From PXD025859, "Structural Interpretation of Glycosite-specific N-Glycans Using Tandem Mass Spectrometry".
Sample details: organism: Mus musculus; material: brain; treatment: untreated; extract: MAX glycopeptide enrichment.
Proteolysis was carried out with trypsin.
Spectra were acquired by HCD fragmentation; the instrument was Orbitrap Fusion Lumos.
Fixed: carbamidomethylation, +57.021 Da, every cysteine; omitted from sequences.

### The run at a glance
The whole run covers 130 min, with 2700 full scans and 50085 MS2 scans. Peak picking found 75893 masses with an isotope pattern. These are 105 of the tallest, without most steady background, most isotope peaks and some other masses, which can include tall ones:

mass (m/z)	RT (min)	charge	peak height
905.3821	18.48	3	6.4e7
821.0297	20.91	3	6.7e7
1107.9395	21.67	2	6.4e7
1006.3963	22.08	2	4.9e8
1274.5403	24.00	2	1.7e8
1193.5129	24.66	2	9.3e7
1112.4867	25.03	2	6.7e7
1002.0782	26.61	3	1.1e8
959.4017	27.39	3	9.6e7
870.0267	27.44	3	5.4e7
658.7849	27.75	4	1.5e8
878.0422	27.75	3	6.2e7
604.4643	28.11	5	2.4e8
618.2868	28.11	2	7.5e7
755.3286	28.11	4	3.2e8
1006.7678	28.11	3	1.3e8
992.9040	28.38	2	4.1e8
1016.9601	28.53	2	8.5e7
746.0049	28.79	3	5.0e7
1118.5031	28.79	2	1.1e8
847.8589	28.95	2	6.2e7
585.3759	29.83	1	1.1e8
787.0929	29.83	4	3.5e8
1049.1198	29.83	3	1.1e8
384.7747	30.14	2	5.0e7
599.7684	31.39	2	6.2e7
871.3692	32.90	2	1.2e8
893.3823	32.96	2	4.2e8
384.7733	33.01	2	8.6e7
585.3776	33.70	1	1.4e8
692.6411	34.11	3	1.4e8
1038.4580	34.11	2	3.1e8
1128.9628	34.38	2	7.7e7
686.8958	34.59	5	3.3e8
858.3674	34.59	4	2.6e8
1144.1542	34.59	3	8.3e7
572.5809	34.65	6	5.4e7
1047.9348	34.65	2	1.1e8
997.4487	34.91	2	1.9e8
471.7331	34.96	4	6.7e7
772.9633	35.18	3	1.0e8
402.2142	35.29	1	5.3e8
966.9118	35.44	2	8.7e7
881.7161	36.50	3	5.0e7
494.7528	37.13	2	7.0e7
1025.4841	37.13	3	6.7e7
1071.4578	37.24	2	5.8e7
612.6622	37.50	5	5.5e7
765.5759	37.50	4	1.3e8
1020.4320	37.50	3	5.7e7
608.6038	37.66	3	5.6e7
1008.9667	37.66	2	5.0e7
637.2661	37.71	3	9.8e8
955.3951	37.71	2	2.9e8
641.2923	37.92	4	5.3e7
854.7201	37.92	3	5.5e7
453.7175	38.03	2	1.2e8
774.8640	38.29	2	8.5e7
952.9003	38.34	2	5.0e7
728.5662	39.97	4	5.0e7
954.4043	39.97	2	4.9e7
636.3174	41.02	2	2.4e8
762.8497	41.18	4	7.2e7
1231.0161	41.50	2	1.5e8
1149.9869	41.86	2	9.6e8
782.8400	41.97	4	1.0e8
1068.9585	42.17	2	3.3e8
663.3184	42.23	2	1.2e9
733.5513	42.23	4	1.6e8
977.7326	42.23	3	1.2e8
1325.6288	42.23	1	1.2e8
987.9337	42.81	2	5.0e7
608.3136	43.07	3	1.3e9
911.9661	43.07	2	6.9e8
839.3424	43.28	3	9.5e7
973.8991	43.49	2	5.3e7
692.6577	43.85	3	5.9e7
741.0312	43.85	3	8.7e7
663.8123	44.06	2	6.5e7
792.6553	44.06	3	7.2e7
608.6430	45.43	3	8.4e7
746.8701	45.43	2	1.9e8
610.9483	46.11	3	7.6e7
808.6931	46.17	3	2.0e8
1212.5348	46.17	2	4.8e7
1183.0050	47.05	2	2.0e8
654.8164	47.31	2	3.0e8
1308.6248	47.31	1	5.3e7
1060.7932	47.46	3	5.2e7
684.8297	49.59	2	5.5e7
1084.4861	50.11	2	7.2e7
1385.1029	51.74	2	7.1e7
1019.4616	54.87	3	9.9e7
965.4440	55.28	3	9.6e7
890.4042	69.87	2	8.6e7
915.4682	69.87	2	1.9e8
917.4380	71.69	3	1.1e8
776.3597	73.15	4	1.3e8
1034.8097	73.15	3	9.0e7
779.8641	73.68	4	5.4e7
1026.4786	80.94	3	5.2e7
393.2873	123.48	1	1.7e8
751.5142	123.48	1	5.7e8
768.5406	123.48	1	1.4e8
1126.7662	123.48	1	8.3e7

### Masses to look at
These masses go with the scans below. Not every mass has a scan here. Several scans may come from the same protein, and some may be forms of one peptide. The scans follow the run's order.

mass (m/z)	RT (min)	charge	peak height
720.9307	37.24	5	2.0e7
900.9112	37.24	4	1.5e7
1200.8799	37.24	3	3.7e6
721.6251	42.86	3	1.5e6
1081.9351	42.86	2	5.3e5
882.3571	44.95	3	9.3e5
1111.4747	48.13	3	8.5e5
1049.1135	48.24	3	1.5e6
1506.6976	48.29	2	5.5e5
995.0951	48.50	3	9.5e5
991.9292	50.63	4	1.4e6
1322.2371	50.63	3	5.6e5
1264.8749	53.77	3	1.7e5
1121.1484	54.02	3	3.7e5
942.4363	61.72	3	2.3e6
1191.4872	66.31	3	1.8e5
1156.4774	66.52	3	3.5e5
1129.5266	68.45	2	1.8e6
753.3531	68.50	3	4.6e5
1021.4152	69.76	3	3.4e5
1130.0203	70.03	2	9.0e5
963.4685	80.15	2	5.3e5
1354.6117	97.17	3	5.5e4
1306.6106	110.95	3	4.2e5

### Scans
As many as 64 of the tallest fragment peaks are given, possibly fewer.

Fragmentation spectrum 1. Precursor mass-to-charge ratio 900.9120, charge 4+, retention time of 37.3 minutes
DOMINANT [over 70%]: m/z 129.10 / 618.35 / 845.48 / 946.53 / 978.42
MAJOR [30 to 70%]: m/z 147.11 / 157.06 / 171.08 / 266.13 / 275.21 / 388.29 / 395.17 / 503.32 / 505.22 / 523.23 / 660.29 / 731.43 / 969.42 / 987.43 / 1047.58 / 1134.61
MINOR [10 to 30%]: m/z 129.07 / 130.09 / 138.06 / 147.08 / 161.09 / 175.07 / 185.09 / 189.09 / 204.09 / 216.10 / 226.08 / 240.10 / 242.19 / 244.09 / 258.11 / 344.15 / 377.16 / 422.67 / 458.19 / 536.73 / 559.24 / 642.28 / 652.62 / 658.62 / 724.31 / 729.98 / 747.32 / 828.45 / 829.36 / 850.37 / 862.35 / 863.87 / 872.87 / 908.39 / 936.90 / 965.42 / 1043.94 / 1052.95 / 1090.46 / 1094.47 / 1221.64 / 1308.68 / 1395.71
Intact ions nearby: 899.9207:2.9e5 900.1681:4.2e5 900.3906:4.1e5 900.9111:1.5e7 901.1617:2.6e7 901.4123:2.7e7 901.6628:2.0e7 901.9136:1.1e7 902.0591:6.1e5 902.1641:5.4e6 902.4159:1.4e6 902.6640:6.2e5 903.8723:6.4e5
Candidate: EQHQHSDLDSNQTHSAGTMTSSSSTTNIDDLKK
Estimated probability: 0.99
Peak labels:
129.07	internal-AG
129.10	y1-H2O
130.09	y1-NH3
147.08	internal-SS-CO
147.11	y1
157.06	internal-SS-H2O
161.09	internal-TS-CO
171.08	internal-TS-H2O
175.07	internal-SS
189.09	internal-TS
216.10	internal-TN
240.10	b2-H2O
242.19	internal-LK
258.11	b2
266.13	internal-QH
275.21	y2
344.15	internal-DLD
377.16	b3-H2O
388.29	y3
395.17	b3
422.67	b7-H2O++
458.19	internal-NIDD
503.32	y4
505.22	b4-H2O
523.23	b4
536.73	b9-H2O++
618.35	y5
642.28	b5-H2O
658.62	b18+++
660.29	b5
731.43	y6
747.32	b6
828.45	y7-NH3
829.36	b14++
845.48	y7
862.35	b7
863.87	b15-H2O++
872.87	b15++
908.39	b16++
936.90	b17++
946.53	y8
978.42	b18-H2O++
987.43	b18++
1043.94	b19-H2O++
1047.58	y9
1052.95	b19++
1090.46	b9
1094.47	b20-H2O++
1134.61	y10
1221.64	y11
1308.68	y12
1395.71	y13

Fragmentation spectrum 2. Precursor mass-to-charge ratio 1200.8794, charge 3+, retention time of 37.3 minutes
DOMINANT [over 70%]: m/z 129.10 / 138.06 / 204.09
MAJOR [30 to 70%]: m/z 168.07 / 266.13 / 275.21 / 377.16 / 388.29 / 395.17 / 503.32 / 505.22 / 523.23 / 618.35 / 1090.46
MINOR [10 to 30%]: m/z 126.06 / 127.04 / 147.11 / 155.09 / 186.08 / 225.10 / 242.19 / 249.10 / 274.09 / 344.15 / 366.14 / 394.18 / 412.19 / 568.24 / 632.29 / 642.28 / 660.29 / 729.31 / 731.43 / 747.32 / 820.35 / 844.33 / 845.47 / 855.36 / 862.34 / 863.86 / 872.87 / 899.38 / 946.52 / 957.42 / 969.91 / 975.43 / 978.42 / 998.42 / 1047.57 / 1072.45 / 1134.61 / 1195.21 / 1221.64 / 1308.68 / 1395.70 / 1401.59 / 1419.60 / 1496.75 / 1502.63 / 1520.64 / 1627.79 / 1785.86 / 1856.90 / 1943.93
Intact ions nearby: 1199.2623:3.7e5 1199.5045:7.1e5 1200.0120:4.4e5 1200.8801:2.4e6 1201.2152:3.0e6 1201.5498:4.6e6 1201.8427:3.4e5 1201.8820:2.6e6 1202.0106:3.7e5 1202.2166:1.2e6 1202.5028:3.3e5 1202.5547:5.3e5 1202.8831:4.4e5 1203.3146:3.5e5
The same neutral mass as scan 1, at another charge and at about the same time. The peaks in common include that scan's y5, y6, y7, y8, y9, y10, y11 and y13.
Candidate: EQHQHSDLDSNQTHSAGTMTSSSSTTNIDDLKK
Estimated probability: 0.99
Peak labels:
129.10	y1-H2O
147.11	y1
225.10	internal-HS
242.19	internal-LK
266.13	internal-QH
275.21	y2
344.15	internal-DLD
377.16	b3-H2O
388.29	y3
394.18	internal-QHQ
395.17	b3
503.32	y4
505.22	b4-H2O
523.23	b4
618.35	y5
632.29	a5
642.28	b5-H2O
660.29	b5
729.31	b6-H2O
731.43	y6
747.32	b6
820.35	b14-H2O++
844.33	b7-H2O
845.47	y7
862.34	b7
863.86	b15-H2O++
872.87	b15++
899.38	b16-H2O++
946.52	y8
957.42	b8-H2O
975.43	b8
978.42	b18-H2O++
1047.57	y9
1072.45	b9-H2O
1090.46	b9
1134.61	y10
1195.21	prec-NH3+++
1221.64	y11
1395.70	y13
1401.59	b12-H2O
1419.60	b12
1496.75	y14
1502.63	b13-H2O
1520.64	b13
1627.79	y15
1785.86	y17
1856.90	y18
1943.93	y19

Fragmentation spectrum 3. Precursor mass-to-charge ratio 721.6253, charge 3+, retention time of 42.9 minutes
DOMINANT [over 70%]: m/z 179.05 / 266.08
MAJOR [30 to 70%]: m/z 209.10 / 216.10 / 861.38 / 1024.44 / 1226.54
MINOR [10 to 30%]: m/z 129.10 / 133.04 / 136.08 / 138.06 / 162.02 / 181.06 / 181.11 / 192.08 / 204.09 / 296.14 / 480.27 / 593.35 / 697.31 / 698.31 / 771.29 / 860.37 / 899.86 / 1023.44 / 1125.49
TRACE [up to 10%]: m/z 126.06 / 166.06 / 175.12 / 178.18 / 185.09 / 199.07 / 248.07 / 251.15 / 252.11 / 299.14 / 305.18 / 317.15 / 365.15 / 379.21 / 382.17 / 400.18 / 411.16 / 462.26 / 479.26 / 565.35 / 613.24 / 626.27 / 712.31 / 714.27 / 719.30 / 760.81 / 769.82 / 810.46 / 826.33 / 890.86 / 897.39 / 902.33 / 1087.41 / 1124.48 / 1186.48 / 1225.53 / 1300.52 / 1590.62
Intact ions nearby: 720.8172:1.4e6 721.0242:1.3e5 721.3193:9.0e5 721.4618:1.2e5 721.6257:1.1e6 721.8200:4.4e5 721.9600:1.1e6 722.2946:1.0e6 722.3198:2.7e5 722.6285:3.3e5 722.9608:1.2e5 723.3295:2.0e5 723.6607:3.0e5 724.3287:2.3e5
Candidate: AHSDSSEGMGQVNHTMEVSC
Estimated probability: 0.99
Peak labels:
133.04	imm. C(cam)
179.05	y1
181.11	a2
209.10	b2
248.07	y2-H2O
252.11	internal-NH
266.08	y2
296.14	b3
365.15	y3
411.16	b4
714.27	b7
719.30	b14++
760.81	b15-H2O++
769.82	b15++
771.29	b8
826.33	b16-H2O++
890.86	b17-H2O++
899.86	b17++
902.33	b9
1087.41	b11
1186.48	b12
1300.52	b13

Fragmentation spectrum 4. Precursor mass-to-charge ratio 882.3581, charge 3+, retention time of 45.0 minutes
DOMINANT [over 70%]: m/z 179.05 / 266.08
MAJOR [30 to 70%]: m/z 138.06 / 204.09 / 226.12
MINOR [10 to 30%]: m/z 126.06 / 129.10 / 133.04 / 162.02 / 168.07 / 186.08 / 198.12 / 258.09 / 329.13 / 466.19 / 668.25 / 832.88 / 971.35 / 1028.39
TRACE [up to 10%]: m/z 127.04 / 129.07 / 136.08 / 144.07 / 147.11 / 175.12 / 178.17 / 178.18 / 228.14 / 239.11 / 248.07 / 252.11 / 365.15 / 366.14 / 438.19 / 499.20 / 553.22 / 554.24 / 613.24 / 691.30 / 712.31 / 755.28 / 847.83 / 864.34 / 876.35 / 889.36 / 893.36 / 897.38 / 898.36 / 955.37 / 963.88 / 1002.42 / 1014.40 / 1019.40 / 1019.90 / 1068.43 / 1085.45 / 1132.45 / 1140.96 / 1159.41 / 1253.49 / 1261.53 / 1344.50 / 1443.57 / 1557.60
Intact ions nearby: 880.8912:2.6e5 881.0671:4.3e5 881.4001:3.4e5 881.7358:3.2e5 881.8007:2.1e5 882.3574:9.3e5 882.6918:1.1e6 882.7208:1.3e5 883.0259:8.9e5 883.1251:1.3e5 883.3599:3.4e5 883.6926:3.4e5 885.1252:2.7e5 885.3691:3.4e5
Compared with scan 3, the neutral mass is about 482.20 Da heavier. Recurring here: scan 3's y1, y2 and y3. Shifted by that mass, divided by the ion's charge: scan 3's b2 to 691.30 (b6 here), b4 to 893.36 (b8 here), b8 to 1253.49 (b12 here), b17++ to 1140.96 (b21++ here).
Candidate: PQPCAHSDSSEGMGQVNHTMEVSC
Estimated probability: 0.90
Peak labels:
133.04	imm. C(cam)
179.05	y1
198.12	a2
226.12	b2
228.14	internal-QV
239.11	internal-HT
248.07	y2-H2O
252.11	internal-NH
258.09	internal-PC
266.08	y2
329.13	internal-PCA
365.15	y3
466.19	internal-PCAH
499.20	internal-HTME
553.22	internal-PCAHS
554.24	b5
668.25	internal-PCAHSD
691.30	b6
876.35	prec-H2O+++
893.36	b8
1132.45	b21-NH3++
1140.96	b21++
1253.49	b12
1261.53	y11

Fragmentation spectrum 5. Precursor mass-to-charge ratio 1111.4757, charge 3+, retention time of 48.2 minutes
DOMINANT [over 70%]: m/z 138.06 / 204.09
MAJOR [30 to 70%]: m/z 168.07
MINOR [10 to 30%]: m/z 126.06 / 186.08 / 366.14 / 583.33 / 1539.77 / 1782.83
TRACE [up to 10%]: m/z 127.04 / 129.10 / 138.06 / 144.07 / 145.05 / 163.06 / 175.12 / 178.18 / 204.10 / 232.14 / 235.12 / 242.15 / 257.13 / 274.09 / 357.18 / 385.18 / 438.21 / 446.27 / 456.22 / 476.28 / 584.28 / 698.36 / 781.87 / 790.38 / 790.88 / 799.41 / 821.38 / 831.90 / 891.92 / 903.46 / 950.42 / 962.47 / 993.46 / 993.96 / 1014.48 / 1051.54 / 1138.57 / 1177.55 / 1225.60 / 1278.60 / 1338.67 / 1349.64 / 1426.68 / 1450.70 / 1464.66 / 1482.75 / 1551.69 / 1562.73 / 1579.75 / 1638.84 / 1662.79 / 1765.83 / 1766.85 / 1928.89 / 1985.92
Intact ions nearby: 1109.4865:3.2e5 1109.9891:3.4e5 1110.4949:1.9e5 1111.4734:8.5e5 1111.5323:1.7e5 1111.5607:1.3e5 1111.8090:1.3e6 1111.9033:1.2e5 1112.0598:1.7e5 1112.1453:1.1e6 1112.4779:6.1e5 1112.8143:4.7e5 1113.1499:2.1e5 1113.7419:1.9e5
Candidate: IQDFNYTDHTLGR plus an N-glycan near 1753 Da; its composition is open
Estimated probability: 0.90
Peak labels:
138.06	HexNAc fragment oxonium
144.07	HexNAc fragment oxonium
168.07	HexNAc-2H2O oxonium
175.12	y1
186.08	HexNAc-H2O oxonium
204.09	HexNAc oxonium
232.14	y2
242.15	b2
357.18	b3
366.14	HexHexNAc oxonium
446.27	y4
583.33	y5
698.36	y6
790.38	Y0++
790.88	Y0++ isotope
799.41	y7
891.92	Y1++
962.47	y8
993.46	Y2++
993.96	Y2++ isotope
1579.75	Y0
1782.83	Y1
1928.89	Y1+Fuc
1985.92	Y2

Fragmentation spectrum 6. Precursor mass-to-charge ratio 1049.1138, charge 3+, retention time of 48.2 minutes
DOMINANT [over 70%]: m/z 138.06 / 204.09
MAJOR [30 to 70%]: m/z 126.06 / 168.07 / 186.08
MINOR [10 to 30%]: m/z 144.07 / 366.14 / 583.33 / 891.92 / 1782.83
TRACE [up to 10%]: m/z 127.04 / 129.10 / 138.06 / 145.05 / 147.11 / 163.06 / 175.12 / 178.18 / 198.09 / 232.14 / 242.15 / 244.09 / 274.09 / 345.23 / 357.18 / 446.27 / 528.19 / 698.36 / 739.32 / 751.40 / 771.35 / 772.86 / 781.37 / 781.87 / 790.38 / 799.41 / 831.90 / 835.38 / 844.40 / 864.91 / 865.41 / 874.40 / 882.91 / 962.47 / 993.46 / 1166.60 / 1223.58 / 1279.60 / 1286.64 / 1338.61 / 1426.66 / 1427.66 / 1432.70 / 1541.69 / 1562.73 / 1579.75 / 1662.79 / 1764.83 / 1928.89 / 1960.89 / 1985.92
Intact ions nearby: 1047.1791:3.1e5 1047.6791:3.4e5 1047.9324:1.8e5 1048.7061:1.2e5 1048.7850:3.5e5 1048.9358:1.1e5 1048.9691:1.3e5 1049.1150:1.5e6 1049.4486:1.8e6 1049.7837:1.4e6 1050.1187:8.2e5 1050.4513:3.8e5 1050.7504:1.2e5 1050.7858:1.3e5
Candidate: IQDFN[+1565.5601]YTDHTLGR
Estimated probability: 0.90
Peak labels:
138.06	HexNAc fragment oxonium
144.07	HexNAc fragment oxonium
168.07	HexNAc-2H2O oxonium
175.12	y1
186.08	HexNAc-H2O oxonium
204.09	HexNAc oxonium
232.14	y2
242.15	b2
244.09	internal-QD
345.23	y3
357.18	b3
366.14	HexHexNAc oxonium
446.27	y4
528.19	Hex2HexNAc oxonium
583.33	y5
698.36	y6
790.38	Y0++
799.41	y7
891.92	Y1++
962.47	y8
993.46	Y2++
1223.58	y10
1338.61	y11
1579.75	Y0
1782.83	Y1
1928.89	Y1+Fuc
1985.92	Y2

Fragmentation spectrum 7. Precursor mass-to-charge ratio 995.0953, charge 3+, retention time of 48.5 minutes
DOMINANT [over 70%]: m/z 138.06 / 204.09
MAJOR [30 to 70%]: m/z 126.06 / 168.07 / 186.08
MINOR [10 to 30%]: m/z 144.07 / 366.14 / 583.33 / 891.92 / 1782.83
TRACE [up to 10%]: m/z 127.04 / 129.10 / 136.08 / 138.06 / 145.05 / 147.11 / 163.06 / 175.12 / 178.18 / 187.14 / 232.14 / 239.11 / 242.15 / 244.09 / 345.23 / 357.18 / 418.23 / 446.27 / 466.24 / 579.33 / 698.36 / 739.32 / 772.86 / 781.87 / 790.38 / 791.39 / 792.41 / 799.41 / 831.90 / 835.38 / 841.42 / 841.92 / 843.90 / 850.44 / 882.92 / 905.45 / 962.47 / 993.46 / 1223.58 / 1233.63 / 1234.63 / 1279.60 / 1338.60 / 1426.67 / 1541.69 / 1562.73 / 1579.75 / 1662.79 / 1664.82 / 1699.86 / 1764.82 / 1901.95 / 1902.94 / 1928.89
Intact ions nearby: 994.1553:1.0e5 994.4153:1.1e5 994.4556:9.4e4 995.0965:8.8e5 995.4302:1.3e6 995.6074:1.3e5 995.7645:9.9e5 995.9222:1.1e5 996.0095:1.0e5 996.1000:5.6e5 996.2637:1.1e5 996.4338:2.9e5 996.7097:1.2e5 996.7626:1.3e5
Candidate: IQDFN[+1403.5073]YTDHTLGR
Estimated probability: 0.90
Peak labels:
136.08	imm. Y
138.06	HexNAc fragment oxonium
144.07	HexNAc fragment oxonium
168.07	HexNAc-2H2O oxonium
175.12	y1
186.08	HexNAc-H2O oxonium
204.09	HexNAc oxonium
232.14	y2
239.11	internal-HT
242.15	b2
244.09	internal-QD
345.23	y3
357.18	b3
366.14	HexHexNAc oxonium
446.27	y4
583.33	y5
698.36	y6
790.38	Y0++
799.41	y7
891.92	Y1++
962.47	y8
993.46	Y2++
1223.58	y10
1338.60	y11
1579.75	Y0
1782.83	Y1
1928.89	Y1+Fuc

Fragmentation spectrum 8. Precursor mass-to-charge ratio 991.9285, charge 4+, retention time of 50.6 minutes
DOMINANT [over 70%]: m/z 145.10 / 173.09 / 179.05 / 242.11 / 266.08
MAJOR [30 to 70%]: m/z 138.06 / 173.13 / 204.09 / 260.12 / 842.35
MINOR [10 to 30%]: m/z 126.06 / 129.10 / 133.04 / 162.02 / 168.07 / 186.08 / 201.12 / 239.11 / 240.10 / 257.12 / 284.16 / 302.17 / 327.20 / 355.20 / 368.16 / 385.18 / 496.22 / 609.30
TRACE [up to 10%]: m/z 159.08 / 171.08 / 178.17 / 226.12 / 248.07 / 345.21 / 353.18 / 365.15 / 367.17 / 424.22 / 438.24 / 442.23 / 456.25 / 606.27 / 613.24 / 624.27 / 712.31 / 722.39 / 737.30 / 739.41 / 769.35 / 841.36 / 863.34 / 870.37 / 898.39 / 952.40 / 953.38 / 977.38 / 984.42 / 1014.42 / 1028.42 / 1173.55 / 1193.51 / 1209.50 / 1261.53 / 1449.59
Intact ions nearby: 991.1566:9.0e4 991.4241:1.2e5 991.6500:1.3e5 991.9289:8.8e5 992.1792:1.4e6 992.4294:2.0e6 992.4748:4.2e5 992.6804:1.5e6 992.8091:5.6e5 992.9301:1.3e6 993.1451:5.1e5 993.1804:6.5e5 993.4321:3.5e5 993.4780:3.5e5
Compared with scan 4, the neutral mass is about 1319.63 Da heavier. The peaks in common include that scan's y1, y2, y3 and y11.
Candidate: TASLTSASSVDGSRPQPCAHSDSSEGMGQVNHTMEVSC
Estimated probability: 0.60
Lower-ranked matches: something else, probability 0.40
Peak labels:
133.04	imm. C(cam)
145.10	a2
159.08	internal-AS
173.09	b2
173.13	internal-SL-CO
179.05	y1
201.12	internal-SL
226.12	internal-PQ
239.11	internal-HT
242.11	b3-H2O
248.07	y2-H2O
260.12	b3
266.08	y2
284.16	internal-SLT-H2O
302.17	internal-SLT
355.20	b4-H2O
365.15	y3
456.25	b5-H2O
863.34	y7
977.38	y8
1261.53	y11
1449.59	y13

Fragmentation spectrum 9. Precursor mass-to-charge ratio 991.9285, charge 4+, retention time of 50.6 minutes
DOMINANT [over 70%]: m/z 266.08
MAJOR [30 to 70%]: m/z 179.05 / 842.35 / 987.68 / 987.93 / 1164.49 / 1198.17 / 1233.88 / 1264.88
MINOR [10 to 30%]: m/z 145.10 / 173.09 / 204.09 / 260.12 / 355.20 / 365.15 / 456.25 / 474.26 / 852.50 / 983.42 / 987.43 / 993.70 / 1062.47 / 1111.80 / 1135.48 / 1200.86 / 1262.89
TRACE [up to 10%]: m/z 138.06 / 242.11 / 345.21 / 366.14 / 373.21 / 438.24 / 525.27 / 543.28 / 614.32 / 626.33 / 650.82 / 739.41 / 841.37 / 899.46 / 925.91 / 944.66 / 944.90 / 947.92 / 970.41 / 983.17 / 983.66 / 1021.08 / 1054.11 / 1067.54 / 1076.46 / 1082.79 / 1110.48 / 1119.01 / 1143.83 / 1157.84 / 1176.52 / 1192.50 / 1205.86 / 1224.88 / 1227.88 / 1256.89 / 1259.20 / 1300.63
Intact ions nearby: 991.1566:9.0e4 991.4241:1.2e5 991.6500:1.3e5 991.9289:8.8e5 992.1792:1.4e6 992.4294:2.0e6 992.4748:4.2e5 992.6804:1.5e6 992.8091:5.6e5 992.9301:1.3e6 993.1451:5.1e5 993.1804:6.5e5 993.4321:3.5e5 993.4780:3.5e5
Compared with scan 4, this peptide measures about 1319.63 Da heavier. Recurring here: that scan's y1, y2 and y3.
Candidate: TASLTSASSVDGSRPQPCAHSDSSEGMGQVNHTMEVSC
Estimated probability: 0.90
Peak labels:
145.10	a2
173.09	b2
179.05	y1
242.11	b3-H2O
260.12	b3
266.08	y2
345.21	a4
355.20	b4-H2O
365.15	y3
373.21	b4
456.25	b5-H2O
474.26	b5
543.28	b6-H2O
614.32	b7-H2O
987.43	prec-H2O++++
987.68	prec-NH3++++
987.93	prec-NH3++++ isotope
1076.46	y9
1082.79	y30+++
1111.80	y31+++
1135.48	y32+++
1157.84	b34+++
1164.49	y33+++
1198.17	y34+++
1200.86	b35+++
1233.88	b36+++
1262.89	b37+++
1264.88	y36+++

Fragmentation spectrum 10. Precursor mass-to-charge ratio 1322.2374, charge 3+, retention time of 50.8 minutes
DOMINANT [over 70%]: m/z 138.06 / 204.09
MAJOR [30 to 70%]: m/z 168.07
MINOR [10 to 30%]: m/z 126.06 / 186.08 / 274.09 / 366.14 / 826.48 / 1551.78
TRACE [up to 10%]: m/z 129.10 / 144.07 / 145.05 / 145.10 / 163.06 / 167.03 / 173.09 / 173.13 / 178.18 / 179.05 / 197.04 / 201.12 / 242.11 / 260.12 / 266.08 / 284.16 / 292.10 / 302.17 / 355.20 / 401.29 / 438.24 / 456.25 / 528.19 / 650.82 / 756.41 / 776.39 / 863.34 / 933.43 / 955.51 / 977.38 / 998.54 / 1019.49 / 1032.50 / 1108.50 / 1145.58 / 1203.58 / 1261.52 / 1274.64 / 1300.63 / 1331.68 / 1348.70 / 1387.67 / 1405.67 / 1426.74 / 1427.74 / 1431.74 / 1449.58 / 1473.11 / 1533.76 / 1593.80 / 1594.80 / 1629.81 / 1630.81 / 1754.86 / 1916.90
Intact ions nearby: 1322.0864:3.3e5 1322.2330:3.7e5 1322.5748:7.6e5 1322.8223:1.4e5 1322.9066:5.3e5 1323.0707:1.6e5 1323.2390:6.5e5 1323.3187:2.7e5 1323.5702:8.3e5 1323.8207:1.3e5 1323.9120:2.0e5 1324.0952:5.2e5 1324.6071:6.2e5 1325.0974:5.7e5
Same neutral mass as scan 9, at another charge and at about the same time. The peaks in common include scan 9's b2, b3, y1 and y2.
Candidate: TASLTSASSVDGSRPQPCAHSDSSEGMGQVNHTMEVSC
Estimated probability: 0.60
Lower-ranked matches: something else, probability 0.40
Peak labels:
145.10	a2
173.09	b2
179.05	y1
242.11	b3-H2O
260.12	b3
266.08	y2
355.20	b4-H2O
456.25	b5-H2O
863.34	y7
977.38	y8
1261.52	y11
1449.58	y13
1473.11	y27++

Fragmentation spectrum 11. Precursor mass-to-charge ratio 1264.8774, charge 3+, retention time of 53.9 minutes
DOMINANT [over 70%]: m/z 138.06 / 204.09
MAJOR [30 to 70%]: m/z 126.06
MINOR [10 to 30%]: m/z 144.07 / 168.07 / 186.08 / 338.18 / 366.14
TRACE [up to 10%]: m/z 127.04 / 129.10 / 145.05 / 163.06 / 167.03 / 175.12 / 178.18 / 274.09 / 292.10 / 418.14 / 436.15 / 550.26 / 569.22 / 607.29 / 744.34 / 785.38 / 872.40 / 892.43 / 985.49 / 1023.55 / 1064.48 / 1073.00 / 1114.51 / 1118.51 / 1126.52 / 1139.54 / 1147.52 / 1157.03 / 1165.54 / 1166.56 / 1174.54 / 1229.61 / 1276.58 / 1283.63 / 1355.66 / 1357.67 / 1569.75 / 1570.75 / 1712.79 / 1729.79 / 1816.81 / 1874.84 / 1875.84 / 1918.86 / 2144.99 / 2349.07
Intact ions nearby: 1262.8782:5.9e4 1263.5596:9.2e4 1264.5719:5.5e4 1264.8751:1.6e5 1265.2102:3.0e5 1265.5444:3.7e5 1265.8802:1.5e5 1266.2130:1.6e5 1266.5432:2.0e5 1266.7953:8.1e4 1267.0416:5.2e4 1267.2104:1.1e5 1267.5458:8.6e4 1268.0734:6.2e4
Candidate: NLTSCPDGAPFIQHGPDYR, glycosylated (about 1648 Da of glycan, composition uncertain)
Estimated probability: 0.90
Peak labels:
138.06	HexNAc fragment oxonium
144.07	HexNAc fragment oxonium
168.07	HexNAc-2H2O oxonium
175.12	y1
186.08	HexNAc-H2O oxonium
204.09	HexNAc oxonium
338.18	y2
366.14	HexHexNAc oxonium
550.26	y4
607.29	y5
744.34	y6
785.38	y14++
872.40	y7
985.49	y8
1073.00	Y0++
1174.54	Y1++
1229.61	y10
1283.63	y11-NH3
1357.67	y12
1569.75	y14
1570.75	y14 isotope
1729.79	y15
1816.81	y16
2144.99	Y0

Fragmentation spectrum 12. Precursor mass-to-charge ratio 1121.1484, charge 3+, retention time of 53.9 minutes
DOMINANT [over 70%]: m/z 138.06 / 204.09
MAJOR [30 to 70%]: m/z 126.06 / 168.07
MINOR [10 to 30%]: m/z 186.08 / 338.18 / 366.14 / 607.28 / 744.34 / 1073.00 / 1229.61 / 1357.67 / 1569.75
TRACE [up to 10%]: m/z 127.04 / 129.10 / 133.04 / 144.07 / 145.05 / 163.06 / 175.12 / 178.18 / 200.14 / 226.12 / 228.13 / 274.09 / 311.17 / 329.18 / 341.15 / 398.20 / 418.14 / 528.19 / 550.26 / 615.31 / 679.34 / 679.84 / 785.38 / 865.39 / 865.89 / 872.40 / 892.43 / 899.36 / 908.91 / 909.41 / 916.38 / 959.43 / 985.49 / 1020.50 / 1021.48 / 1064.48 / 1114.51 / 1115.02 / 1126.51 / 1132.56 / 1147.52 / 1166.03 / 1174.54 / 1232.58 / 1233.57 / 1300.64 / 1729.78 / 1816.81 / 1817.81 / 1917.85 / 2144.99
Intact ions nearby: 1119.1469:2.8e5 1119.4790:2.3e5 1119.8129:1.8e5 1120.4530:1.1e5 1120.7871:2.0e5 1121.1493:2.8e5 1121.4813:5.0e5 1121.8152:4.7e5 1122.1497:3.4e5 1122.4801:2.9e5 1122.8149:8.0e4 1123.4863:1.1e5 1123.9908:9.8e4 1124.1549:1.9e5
Candidate: NLTSCPDGAPFIQHGPDYR, glycosylated (about 1216 Da of glycan, composition uncertain)
Estimated probability: 0.90
Peak labels:
133.04	imm. C(cam)
138.06	HexNAc fragment oxonium
144.07	HexNAc fragment oxonium
168.07	HexNAc-2H2O oxonium
175.12	y1
186.08	HexNAc-H2O oxonium
200.14	a2
204.09	HexNAc oxonium
226.12	internal-GAP
228.13	b2
311.17	b3-H2O
329.18	b3
338.18	y2
341.15	internal-PDGA
366.14	HexHexNAc oxonium
398.20	b4-H2O
528.19	Hex2HexNAc oxonium
550.26	y4
607.28	y5
615.31	y10++
679.34	y12++
679.84	y12++ isotope
744.34	y6
785.38	y14++
865.39	y15++
865.89	y15++ isotope
872.40	y7
899.36	b9-NH3
908.91	y16++
909.41	y16++ isotope
916.38	b9
959.43	y17++
985.49	y8
1073.00	Y0++
1132.56	y9
1174.54	Y1++
1229.61	y10
1300.64	y11
1357.67	y12
1569.75	y14
1729.78	y15
1816.81	y16
1817.81	y16 isotope
1917.85	y17
2144.99	Y0

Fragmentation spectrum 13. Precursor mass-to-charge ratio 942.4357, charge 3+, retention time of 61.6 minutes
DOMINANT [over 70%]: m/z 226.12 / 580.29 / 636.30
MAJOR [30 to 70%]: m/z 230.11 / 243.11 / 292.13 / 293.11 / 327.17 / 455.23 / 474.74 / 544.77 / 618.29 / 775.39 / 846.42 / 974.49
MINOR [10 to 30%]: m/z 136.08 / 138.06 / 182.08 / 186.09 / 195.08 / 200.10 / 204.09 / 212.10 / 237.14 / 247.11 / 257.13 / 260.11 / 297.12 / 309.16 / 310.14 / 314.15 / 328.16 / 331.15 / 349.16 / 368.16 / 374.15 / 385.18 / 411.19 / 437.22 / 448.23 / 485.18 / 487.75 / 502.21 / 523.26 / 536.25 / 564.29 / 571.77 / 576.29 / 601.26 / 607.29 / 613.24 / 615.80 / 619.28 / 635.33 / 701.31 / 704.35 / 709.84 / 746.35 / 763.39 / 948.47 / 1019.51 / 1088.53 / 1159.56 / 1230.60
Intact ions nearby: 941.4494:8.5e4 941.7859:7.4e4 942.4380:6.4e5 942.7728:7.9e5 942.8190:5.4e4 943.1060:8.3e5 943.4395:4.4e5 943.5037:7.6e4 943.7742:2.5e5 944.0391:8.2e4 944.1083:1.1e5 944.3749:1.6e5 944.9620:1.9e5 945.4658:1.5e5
Candidate: GPGCFSAEFETEGDKAPPGQAGAM[+15.9949]ELR
Estimated probability: 0.90
Peak labels:
212.10	b3
309.16	y5-H2O++
437.22	y8-H2O++
474.74	y9++
523.26	y10++
564.29	y4
571.77	y11++
607.29	y12++
618.29	y5-NH3
635.33	y5
746.35	y7-NH3
763.39	y7
948.47	y9

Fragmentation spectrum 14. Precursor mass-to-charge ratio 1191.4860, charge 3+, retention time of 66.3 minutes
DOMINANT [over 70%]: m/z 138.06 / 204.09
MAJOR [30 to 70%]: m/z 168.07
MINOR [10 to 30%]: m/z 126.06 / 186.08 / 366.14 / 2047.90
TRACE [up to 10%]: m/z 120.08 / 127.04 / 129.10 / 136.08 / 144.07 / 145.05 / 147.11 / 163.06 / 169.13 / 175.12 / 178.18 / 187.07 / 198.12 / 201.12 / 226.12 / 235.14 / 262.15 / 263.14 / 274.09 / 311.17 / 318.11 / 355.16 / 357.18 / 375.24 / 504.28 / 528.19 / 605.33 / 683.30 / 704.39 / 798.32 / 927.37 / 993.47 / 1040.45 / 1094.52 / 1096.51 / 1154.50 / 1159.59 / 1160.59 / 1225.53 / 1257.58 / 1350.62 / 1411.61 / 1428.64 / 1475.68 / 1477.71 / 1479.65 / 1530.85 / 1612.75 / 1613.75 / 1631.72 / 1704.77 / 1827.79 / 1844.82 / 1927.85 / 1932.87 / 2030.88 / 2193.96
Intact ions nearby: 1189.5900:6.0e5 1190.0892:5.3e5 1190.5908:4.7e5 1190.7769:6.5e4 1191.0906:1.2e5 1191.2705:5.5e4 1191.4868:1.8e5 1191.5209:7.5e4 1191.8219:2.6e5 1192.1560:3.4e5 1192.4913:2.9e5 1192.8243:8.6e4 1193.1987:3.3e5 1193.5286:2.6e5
Candidate: DAMVGN[+1727.6130]YTCEVTELSR
Estimated probability: 0.90
Peak labels:
136.08	imm. Y
138.06	HexNAc fragment oxonium
144.07	HexNAc fragment oxonium
168.07	HexNAc-2H2O oxonium
175.12	y1
186.08	HexNAc-H2O oxonium
187.07	b2
201.12	internal-VT
204.09	HexNAc oxonium
262.15	y2
318.11	b3
366.14	HexHexNAc oxonium
375.24	y3
504.28	y4
528.19	Hex2HexNAc oxonium
605.33	y5
683.30	Y1+++
704.39	y6
993.47	y8
1094.52	y9
1257.58	y10
1411.61	y12-NH3
1428.64	y12
1844.82	Y0
2047.90	Y1
2193.96	Y1+Fuc

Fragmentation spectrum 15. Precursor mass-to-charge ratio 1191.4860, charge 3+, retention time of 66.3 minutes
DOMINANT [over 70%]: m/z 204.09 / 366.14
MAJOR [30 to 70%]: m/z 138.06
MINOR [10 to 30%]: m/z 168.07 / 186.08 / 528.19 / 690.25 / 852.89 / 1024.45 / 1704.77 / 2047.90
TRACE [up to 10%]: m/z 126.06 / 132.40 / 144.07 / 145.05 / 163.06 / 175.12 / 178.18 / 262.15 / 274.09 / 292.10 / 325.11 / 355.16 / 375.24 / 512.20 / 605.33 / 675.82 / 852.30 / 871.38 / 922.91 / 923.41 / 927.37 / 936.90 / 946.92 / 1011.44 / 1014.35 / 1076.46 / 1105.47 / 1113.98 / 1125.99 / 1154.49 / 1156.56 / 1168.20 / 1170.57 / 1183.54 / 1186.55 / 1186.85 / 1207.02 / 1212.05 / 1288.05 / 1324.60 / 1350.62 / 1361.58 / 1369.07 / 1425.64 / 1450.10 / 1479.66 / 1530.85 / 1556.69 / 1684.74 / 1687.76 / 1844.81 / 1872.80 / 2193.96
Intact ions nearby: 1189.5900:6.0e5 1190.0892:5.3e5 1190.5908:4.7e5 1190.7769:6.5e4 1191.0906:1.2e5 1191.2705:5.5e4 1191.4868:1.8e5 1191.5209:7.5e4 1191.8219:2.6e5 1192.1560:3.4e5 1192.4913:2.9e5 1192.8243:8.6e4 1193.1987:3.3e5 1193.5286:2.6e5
Candidate: DAM[+15.9949]VGNYTCEVTELSR, glycosylated (about 1712 Da of glycan, composition uncertain)
Estimated probability: 0.90
Peak labels:
138.06	HexNAc fragment oxonium
144.07	HexNAc fragment oxonium
168.07	HexNAc-2H2O oxonium
175.12	y1
186.08	HexNAc-H2O oxonium
204.09	HexNAc oxonium
262.15	y2
366.14	HexHexNAc oxonium
375.24	y3
512.20	HexHexNAcFuc oxonium
528.19	Hex2HexNAc oxonium
605.33	y5
1105.47	Y1+Fuc++
1207.02	Y2+Fuc++

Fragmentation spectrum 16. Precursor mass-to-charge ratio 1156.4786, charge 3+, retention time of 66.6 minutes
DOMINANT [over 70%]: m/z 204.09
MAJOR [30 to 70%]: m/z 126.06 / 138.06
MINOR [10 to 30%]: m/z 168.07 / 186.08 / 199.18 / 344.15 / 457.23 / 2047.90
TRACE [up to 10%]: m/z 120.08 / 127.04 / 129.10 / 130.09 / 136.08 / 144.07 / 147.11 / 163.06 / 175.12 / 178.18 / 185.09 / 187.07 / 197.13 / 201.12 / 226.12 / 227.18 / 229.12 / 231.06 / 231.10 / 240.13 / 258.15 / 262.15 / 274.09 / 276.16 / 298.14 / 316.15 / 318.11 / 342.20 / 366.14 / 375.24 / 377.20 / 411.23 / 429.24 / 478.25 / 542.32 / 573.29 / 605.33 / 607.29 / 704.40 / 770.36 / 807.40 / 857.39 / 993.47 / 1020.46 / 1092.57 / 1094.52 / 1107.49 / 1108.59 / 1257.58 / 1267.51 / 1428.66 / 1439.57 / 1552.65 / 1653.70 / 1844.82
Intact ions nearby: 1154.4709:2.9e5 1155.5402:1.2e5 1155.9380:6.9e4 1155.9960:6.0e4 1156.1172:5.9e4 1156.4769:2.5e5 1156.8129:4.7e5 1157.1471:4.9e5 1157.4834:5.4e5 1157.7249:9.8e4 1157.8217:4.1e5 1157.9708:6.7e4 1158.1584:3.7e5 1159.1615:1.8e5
Candidate: DAMVGNYTCEVTELSR plus an N-glycan near 1623 Da; its composition is open
Estimated probability: 0.90
Peak labels:
136.08	imm. Y
138.06	HexNAc fragment oxonium
144.07	HexNAc fragment oxonium
168.07	HexNAc-2H2O oxonium
175.12	y1
186.08	HexNAc-H2O oxonium
187.07	b2
201.12	internal-VT
204.09	HexNAc oxonium
229.12	internal-EV
231.10	internal-TE
262.15	y2
318.11	b3
366.14	HexHexNAc oxonium
375.24	y3
605.33	y5
704.40	y6
993.47	y8
1094.52	y9
1257.58	y10
1844.82	Y0
2047.90	Y1

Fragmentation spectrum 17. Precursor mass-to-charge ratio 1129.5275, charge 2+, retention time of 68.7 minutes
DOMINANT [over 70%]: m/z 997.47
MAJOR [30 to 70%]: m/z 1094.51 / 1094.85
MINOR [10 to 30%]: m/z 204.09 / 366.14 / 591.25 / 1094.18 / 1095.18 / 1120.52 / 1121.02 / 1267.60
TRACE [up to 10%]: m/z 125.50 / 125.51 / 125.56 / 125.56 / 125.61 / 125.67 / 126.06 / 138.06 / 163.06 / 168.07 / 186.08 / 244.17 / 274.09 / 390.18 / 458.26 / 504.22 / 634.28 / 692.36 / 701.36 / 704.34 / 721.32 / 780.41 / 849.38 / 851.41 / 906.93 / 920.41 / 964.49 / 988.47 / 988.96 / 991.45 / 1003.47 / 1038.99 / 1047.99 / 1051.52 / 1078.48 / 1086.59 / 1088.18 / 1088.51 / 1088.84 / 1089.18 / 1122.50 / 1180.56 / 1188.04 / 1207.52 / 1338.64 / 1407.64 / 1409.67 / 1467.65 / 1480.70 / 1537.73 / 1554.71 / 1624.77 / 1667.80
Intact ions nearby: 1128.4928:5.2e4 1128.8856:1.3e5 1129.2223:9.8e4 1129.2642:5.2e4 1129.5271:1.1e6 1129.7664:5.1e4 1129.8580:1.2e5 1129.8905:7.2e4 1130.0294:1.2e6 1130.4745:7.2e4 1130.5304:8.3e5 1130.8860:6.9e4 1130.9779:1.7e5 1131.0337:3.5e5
Candidate: YTPSGQSGAAASESLFISNHAY
Estimated probability: 0.99
Peak labels:
390.18	y3
504.22	y4
591.25	y5
634.28	b6
704.34	y6
721.32	b7
849.38	b9
851.41	y7
920.41	b10
964.49	y8
988.47	y20-H2O++
988.96	y20-NH3++
991.45	b11
997.47	y20++
1003.47	b20++
1038.99	b21++
1047.99	y21++
1051.52	y9
1078.48	b12
1120.52	prec-H2O++
1121.02	prec-NH3++
1180.56	y10
1207.52	b13
1267.60	y11
1338.64	y12
1407.64	b15
1409.67	y13
1480.70	y14
1537.73	y15
1554.71	b16
1624.77	y16
1667.80	b17

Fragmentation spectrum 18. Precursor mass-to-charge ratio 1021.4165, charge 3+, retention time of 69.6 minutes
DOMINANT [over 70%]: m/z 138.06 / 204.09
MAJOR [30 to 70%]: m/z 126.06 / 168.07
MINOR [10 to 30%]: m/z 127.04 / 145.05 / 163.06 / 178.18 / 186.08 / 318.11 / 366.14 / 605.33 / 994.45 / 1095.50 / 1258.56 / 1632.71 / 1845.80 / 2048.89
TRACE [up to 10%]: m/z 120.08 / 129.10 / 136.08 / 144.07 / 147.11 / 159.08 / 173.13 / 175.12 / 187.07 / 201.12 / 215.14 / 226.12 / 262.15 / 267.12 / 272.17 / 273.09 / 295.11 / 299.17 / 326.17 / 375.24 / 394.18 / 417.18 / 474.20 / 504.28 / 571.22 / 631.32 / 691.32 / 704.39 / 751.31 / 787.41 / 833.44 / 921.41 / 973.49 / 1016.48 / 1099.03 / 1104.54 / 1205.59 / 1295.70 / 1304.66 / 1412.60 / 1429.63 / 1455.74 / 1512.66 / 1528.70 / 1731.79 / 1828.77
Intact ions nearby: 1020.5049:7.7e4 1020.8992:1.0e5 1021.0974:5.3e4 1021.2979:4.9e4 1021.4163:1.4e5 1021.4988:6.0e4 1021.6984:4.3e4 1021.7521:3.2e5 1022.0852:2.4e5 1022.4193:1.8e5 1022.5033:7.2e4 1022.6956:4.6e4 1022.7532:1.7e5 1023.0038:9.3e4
Candidate: not identified

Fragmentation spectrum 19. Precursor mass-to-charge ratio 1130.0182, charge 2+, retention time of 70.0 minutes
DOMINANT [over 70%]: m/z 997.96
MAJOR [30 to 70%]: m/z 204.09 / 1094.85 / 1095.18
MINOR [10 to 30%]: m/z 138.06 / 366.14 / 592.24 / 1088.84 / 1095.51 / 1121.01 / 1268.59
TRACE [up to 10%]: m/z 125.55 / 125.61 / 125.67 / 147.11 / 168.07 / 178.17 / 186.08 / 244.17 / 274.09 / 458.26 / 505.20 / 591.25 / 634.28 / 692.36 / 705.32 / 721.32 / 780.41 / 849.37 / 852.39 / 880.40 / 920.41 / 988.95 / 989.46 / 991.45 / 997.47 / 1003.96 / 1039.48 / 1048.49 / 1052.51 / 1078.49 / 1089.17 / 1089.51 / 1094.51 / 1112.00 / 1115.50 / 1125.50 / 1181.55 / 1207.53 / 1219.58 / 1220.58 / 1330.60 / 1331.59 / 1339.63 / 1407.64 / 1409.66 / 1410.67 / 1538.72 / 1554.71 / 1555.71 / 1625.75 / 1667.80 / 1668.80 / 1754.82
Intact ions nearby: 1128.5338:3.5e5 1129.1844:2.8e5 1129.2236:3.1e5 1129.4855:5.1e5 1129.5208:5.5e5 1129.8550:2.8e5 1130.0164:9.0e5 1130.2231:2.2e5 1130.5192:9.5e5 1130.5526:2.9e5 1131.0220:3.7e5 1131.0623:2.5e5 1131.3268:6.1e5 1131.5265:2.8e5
Compared with scan 17, this peptide measures about 0.98 Da heavier. The peaks in common include that scan's b9, b10, b11, b12, b13, b15, b16 and b17. Shifted by that mass, divided by the ion's charge: that scan's b20++ to 1003.96, b21++ to 1039.48, y4 to 505.20, y5 to 592.24, y6 to 705.32.
Candidate: YTPSGQSGAAASESLFISN[+0.9840]HAY
Estimated probability: 0.95
Peak labels:
505.20	y4
592.24	y5
634.28	b6
705.32	y6
721.32	b7
849.37	b9
852.39	y7
920.41	b10
988.95	y20-H2O++
989.46	y20-NH3++
991.45	b11
997.96	y20++
1003.96	b20++
1039.48	b21++
1048.49	y21++
1052.51	y9
1078.49	b12
1121.01	prec-H2O++
1181.55	y10
1207.53	b13
1268.59	y11
1339.63	y12
1407.64	b15
1410.67	y13
1538.72	y15
1554.71	b16
1555.71	b16 isotope
1625.75	y16
1667.80	b17
1668.80	b17 isotope
1754.82	b18

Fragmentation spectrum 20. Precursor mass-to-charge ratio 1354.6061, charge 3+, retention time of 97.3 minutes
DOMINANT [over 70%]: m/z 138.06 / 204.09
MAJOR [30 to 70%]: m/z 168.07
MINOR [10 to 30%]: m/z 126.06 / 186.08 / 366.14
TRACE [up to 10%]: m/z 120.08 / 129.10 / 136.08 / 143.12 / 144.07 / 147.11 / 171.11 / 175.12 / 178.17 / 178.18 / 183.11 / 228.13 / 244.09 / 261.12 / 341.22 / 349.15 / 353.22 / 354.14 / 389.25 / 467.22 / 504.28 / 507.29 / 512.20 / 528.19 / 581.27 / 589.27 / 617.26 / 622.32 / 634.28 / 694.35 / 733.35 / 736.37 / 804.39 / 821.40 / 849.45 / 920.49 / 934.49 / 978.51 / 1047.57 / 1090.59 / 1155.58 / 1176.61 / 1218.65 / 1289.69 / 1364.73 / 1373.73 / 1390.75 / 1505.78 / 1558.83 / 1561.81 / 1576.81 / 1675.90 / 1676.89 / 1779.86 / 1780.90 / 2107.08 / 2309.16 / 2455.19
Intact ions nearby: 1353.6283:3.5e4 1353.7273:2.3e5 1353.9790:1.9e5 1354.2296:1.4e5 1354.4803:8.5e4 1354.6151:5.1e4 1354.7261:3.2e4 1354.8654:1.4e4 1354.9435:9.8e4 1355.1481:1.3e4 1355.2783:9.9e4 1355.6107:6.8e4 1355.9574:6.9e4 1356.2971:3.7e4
Candidate: VGEYNAVADTLEIINDTIR with an N-glycan of about 1956 Da, composition not settled
Estimated probability: 0.90
Peak labels:
129.10	a2
136.08	imm. Y
138.06	HexNAc fragment oxonium
143.12	internal-AV-CO
144.07	HexNAc fragment oxonium
168.07	HexNAc-2H2O oxonium
171.11	internal-AV
175.12	y1
186.08	HexNAc-H2O oxonium
204.09	HexNAc oxonium
228.13	internal-IN
341.22	internal-IIN
349.15	internal-YNA
366.14	HexHexNAc oxonium
389.25	y3
504.28	y4
512.20	HexHexNAcFuc oxonium
528.19	Hex2HexNAc oxonium
617.26	b6-NH3
634.28	b6
733.35	b7
804.39	b8
1373.73	y12
2309.16	Y1
2455.19	Y1+Fuc

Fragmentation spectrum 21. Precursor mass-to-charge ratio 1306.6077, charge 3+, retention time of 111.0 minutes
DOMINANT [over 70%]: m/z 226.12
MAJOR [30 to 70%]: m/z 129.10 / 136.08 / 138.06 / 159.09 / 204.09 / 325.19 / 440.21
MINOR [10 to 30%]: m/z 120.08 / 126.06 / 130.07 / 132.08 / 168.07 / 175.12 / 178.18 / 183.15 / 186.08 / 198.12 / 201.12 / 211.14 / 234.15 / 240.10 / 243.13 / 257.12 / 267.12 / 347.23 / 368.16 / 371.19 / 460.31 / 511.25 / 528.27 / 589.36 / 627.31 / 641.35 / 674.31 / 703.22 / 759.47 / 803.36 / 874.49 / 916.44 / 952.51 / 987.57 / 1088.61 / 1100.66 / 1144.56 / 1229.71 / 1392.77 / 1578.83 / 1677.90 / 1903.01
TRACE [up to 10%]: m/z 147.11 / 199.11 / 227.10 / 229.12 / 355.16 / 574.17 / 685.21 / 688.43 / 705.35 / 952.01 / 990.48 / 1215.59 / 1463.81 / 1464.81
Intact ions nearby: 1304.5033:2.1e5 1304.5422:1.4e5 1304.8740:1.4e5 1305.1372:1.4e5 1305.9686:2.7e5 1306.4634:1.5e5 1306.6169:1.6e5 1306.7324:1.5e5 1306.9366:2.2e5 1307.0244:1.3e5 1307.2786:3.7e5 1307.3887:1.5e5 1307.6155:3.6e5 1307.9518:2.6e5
Candidate: LEQQQSAGGDAEGGGDDGDEVPQVDAYELLDAVEILSK
Estimated probability: 0.99
Peak labels:
129.10	y1-H2O
136.08	imm. Y
147.11	y1
234.15	y2
243.13	b2
325.19	internal-VPQ
347.23	y3
371.19	b3
440.21	internal-PQVD
460.31	y4
511.25	internal-PQVDA
589.36	y5
627.31	b5
674.31	internal-PQVDAY
688.43	y6
759.47	y7
874.49	y8
952.01	y17++
952.51	y17++ isotope
987.57	y9
1100.66	y10
1229.71	y11
1392.77	y12
1463.81	y13
1464.81	y13 isotope
1578.83	y14
1677.90	y15
1903.01	y17

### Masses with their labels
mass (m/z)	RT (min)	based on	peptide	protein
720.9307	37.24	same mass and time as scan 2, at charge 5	EQHQHSDLDSNQTHSAGTMTSSSSTTNIDDLKK	Ckap5
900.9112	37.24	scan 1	EQHQHSDLDSNQTHSAGTMTSSSSTTNIDDLKK	Ckap5
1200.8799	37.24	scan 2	EQHQHSDLDSNQTHSAGTMTSSSSTTNIDDLKK	Ckap5
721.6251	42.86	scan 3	AHSDSSEGMGQVNHTMEVSC	Ndrg4
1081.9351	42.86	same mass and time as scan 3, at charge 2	AHSDSSEGMGQVNHTMEVSC	Ndrg4
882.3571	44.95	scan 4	PQPCAHSDSSEGMGQVNHTMEVSC	Ndrg4
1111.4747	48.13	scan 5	IQDFNYTDHTLGR plus an N-glycan near 1753 Da; its composition is open	Gabbr2
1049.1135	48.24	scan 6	IQDFN[+1565.5601]YTDHTLGR	Gabbr2
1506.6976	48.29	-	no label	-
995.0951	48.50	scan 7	IQDFN[+1403.5073]YTDHTLGR	Gabbr2
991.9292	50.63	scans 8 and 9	TASLTSASSVDGSRPQPCAHSDSSEGMGQVNHTMEVSC	Ndrg4
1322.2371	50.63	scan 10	TASLTSASSVDGSRPQPCAHSDSSEGMGQVNHTMEVSC (uncertain)	Ndrg4, if the peptide is right
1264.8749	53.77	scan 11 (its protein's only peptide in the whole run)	NLTSCPDGAPFIQHGPDYR plus an N-glycan near 1648 Da; its composition is open	Atp1b3 (rests on one peptide)
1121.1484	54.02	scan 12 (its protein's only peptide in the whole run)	NLTSCPDGAPFIQHGPDYR, glycosylated (about 1216 Da of glycan, composition uncertain)	Atp1b3 (rests on one peptide)
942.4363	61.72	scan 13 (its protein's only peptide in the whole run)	GPGCFSAEFETEGDKAPPGQAGAM[+15.9949]ELR	MXRA8 (rests on one peptide)
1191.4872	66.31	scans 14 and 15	DAMVGN[+1727.6130]YTCEVTELSR	Cd47 (or a close relative)
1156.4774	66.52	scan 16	DAMVGNYTCEVTELSR plus an N-glycan near 1623 Da; its composition is open	Cd47 (or a close relative)
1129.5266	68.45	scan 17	YTPSGQSGAAASESLFISNHAY	Aldoa
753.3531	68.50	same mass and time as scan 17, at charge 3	YTPSGQSGAAASESLFISNHAY	Aldoa
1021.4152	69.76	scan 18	no label	-
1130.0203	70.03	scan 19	YTPSGQSGAAASESLFISN[+0.9840]HAY	Aldoa
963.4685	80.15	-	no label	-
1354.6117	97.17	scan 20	VGEYNAVADTLEIINDTIR with an N-glycan of about 1956 Da, composition not settled	Gabbr2
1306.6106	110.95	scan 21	LEQQQSAGGDAEGGGDDGDEVPQVDAYELLDAVEILSK	Ckap5

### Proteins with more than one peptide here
- Scans 1, 2 and 21: 2 peptides of Cytoskeleton-associated protein 5 (Ckap5, A2AGT5). These scans cover residues 242-279 and 1990-2022 of its 2032 residues.
- Scans 3, 4 and 9: 3 peptides of Protein NDRG4 (Ndrg4, Q8BTG7). These scans cover residues 315-352 of its 352 residues. Scans 8 and 10 may belong here too.
- Scans 5, 6, 7 and 20: 2 peptides of Gamma-aminobutyric acid type B receptor subunit 2 (Gabbr2, Q80T41). These scans cover residues 384-396 and 438-456 of its 940 residues.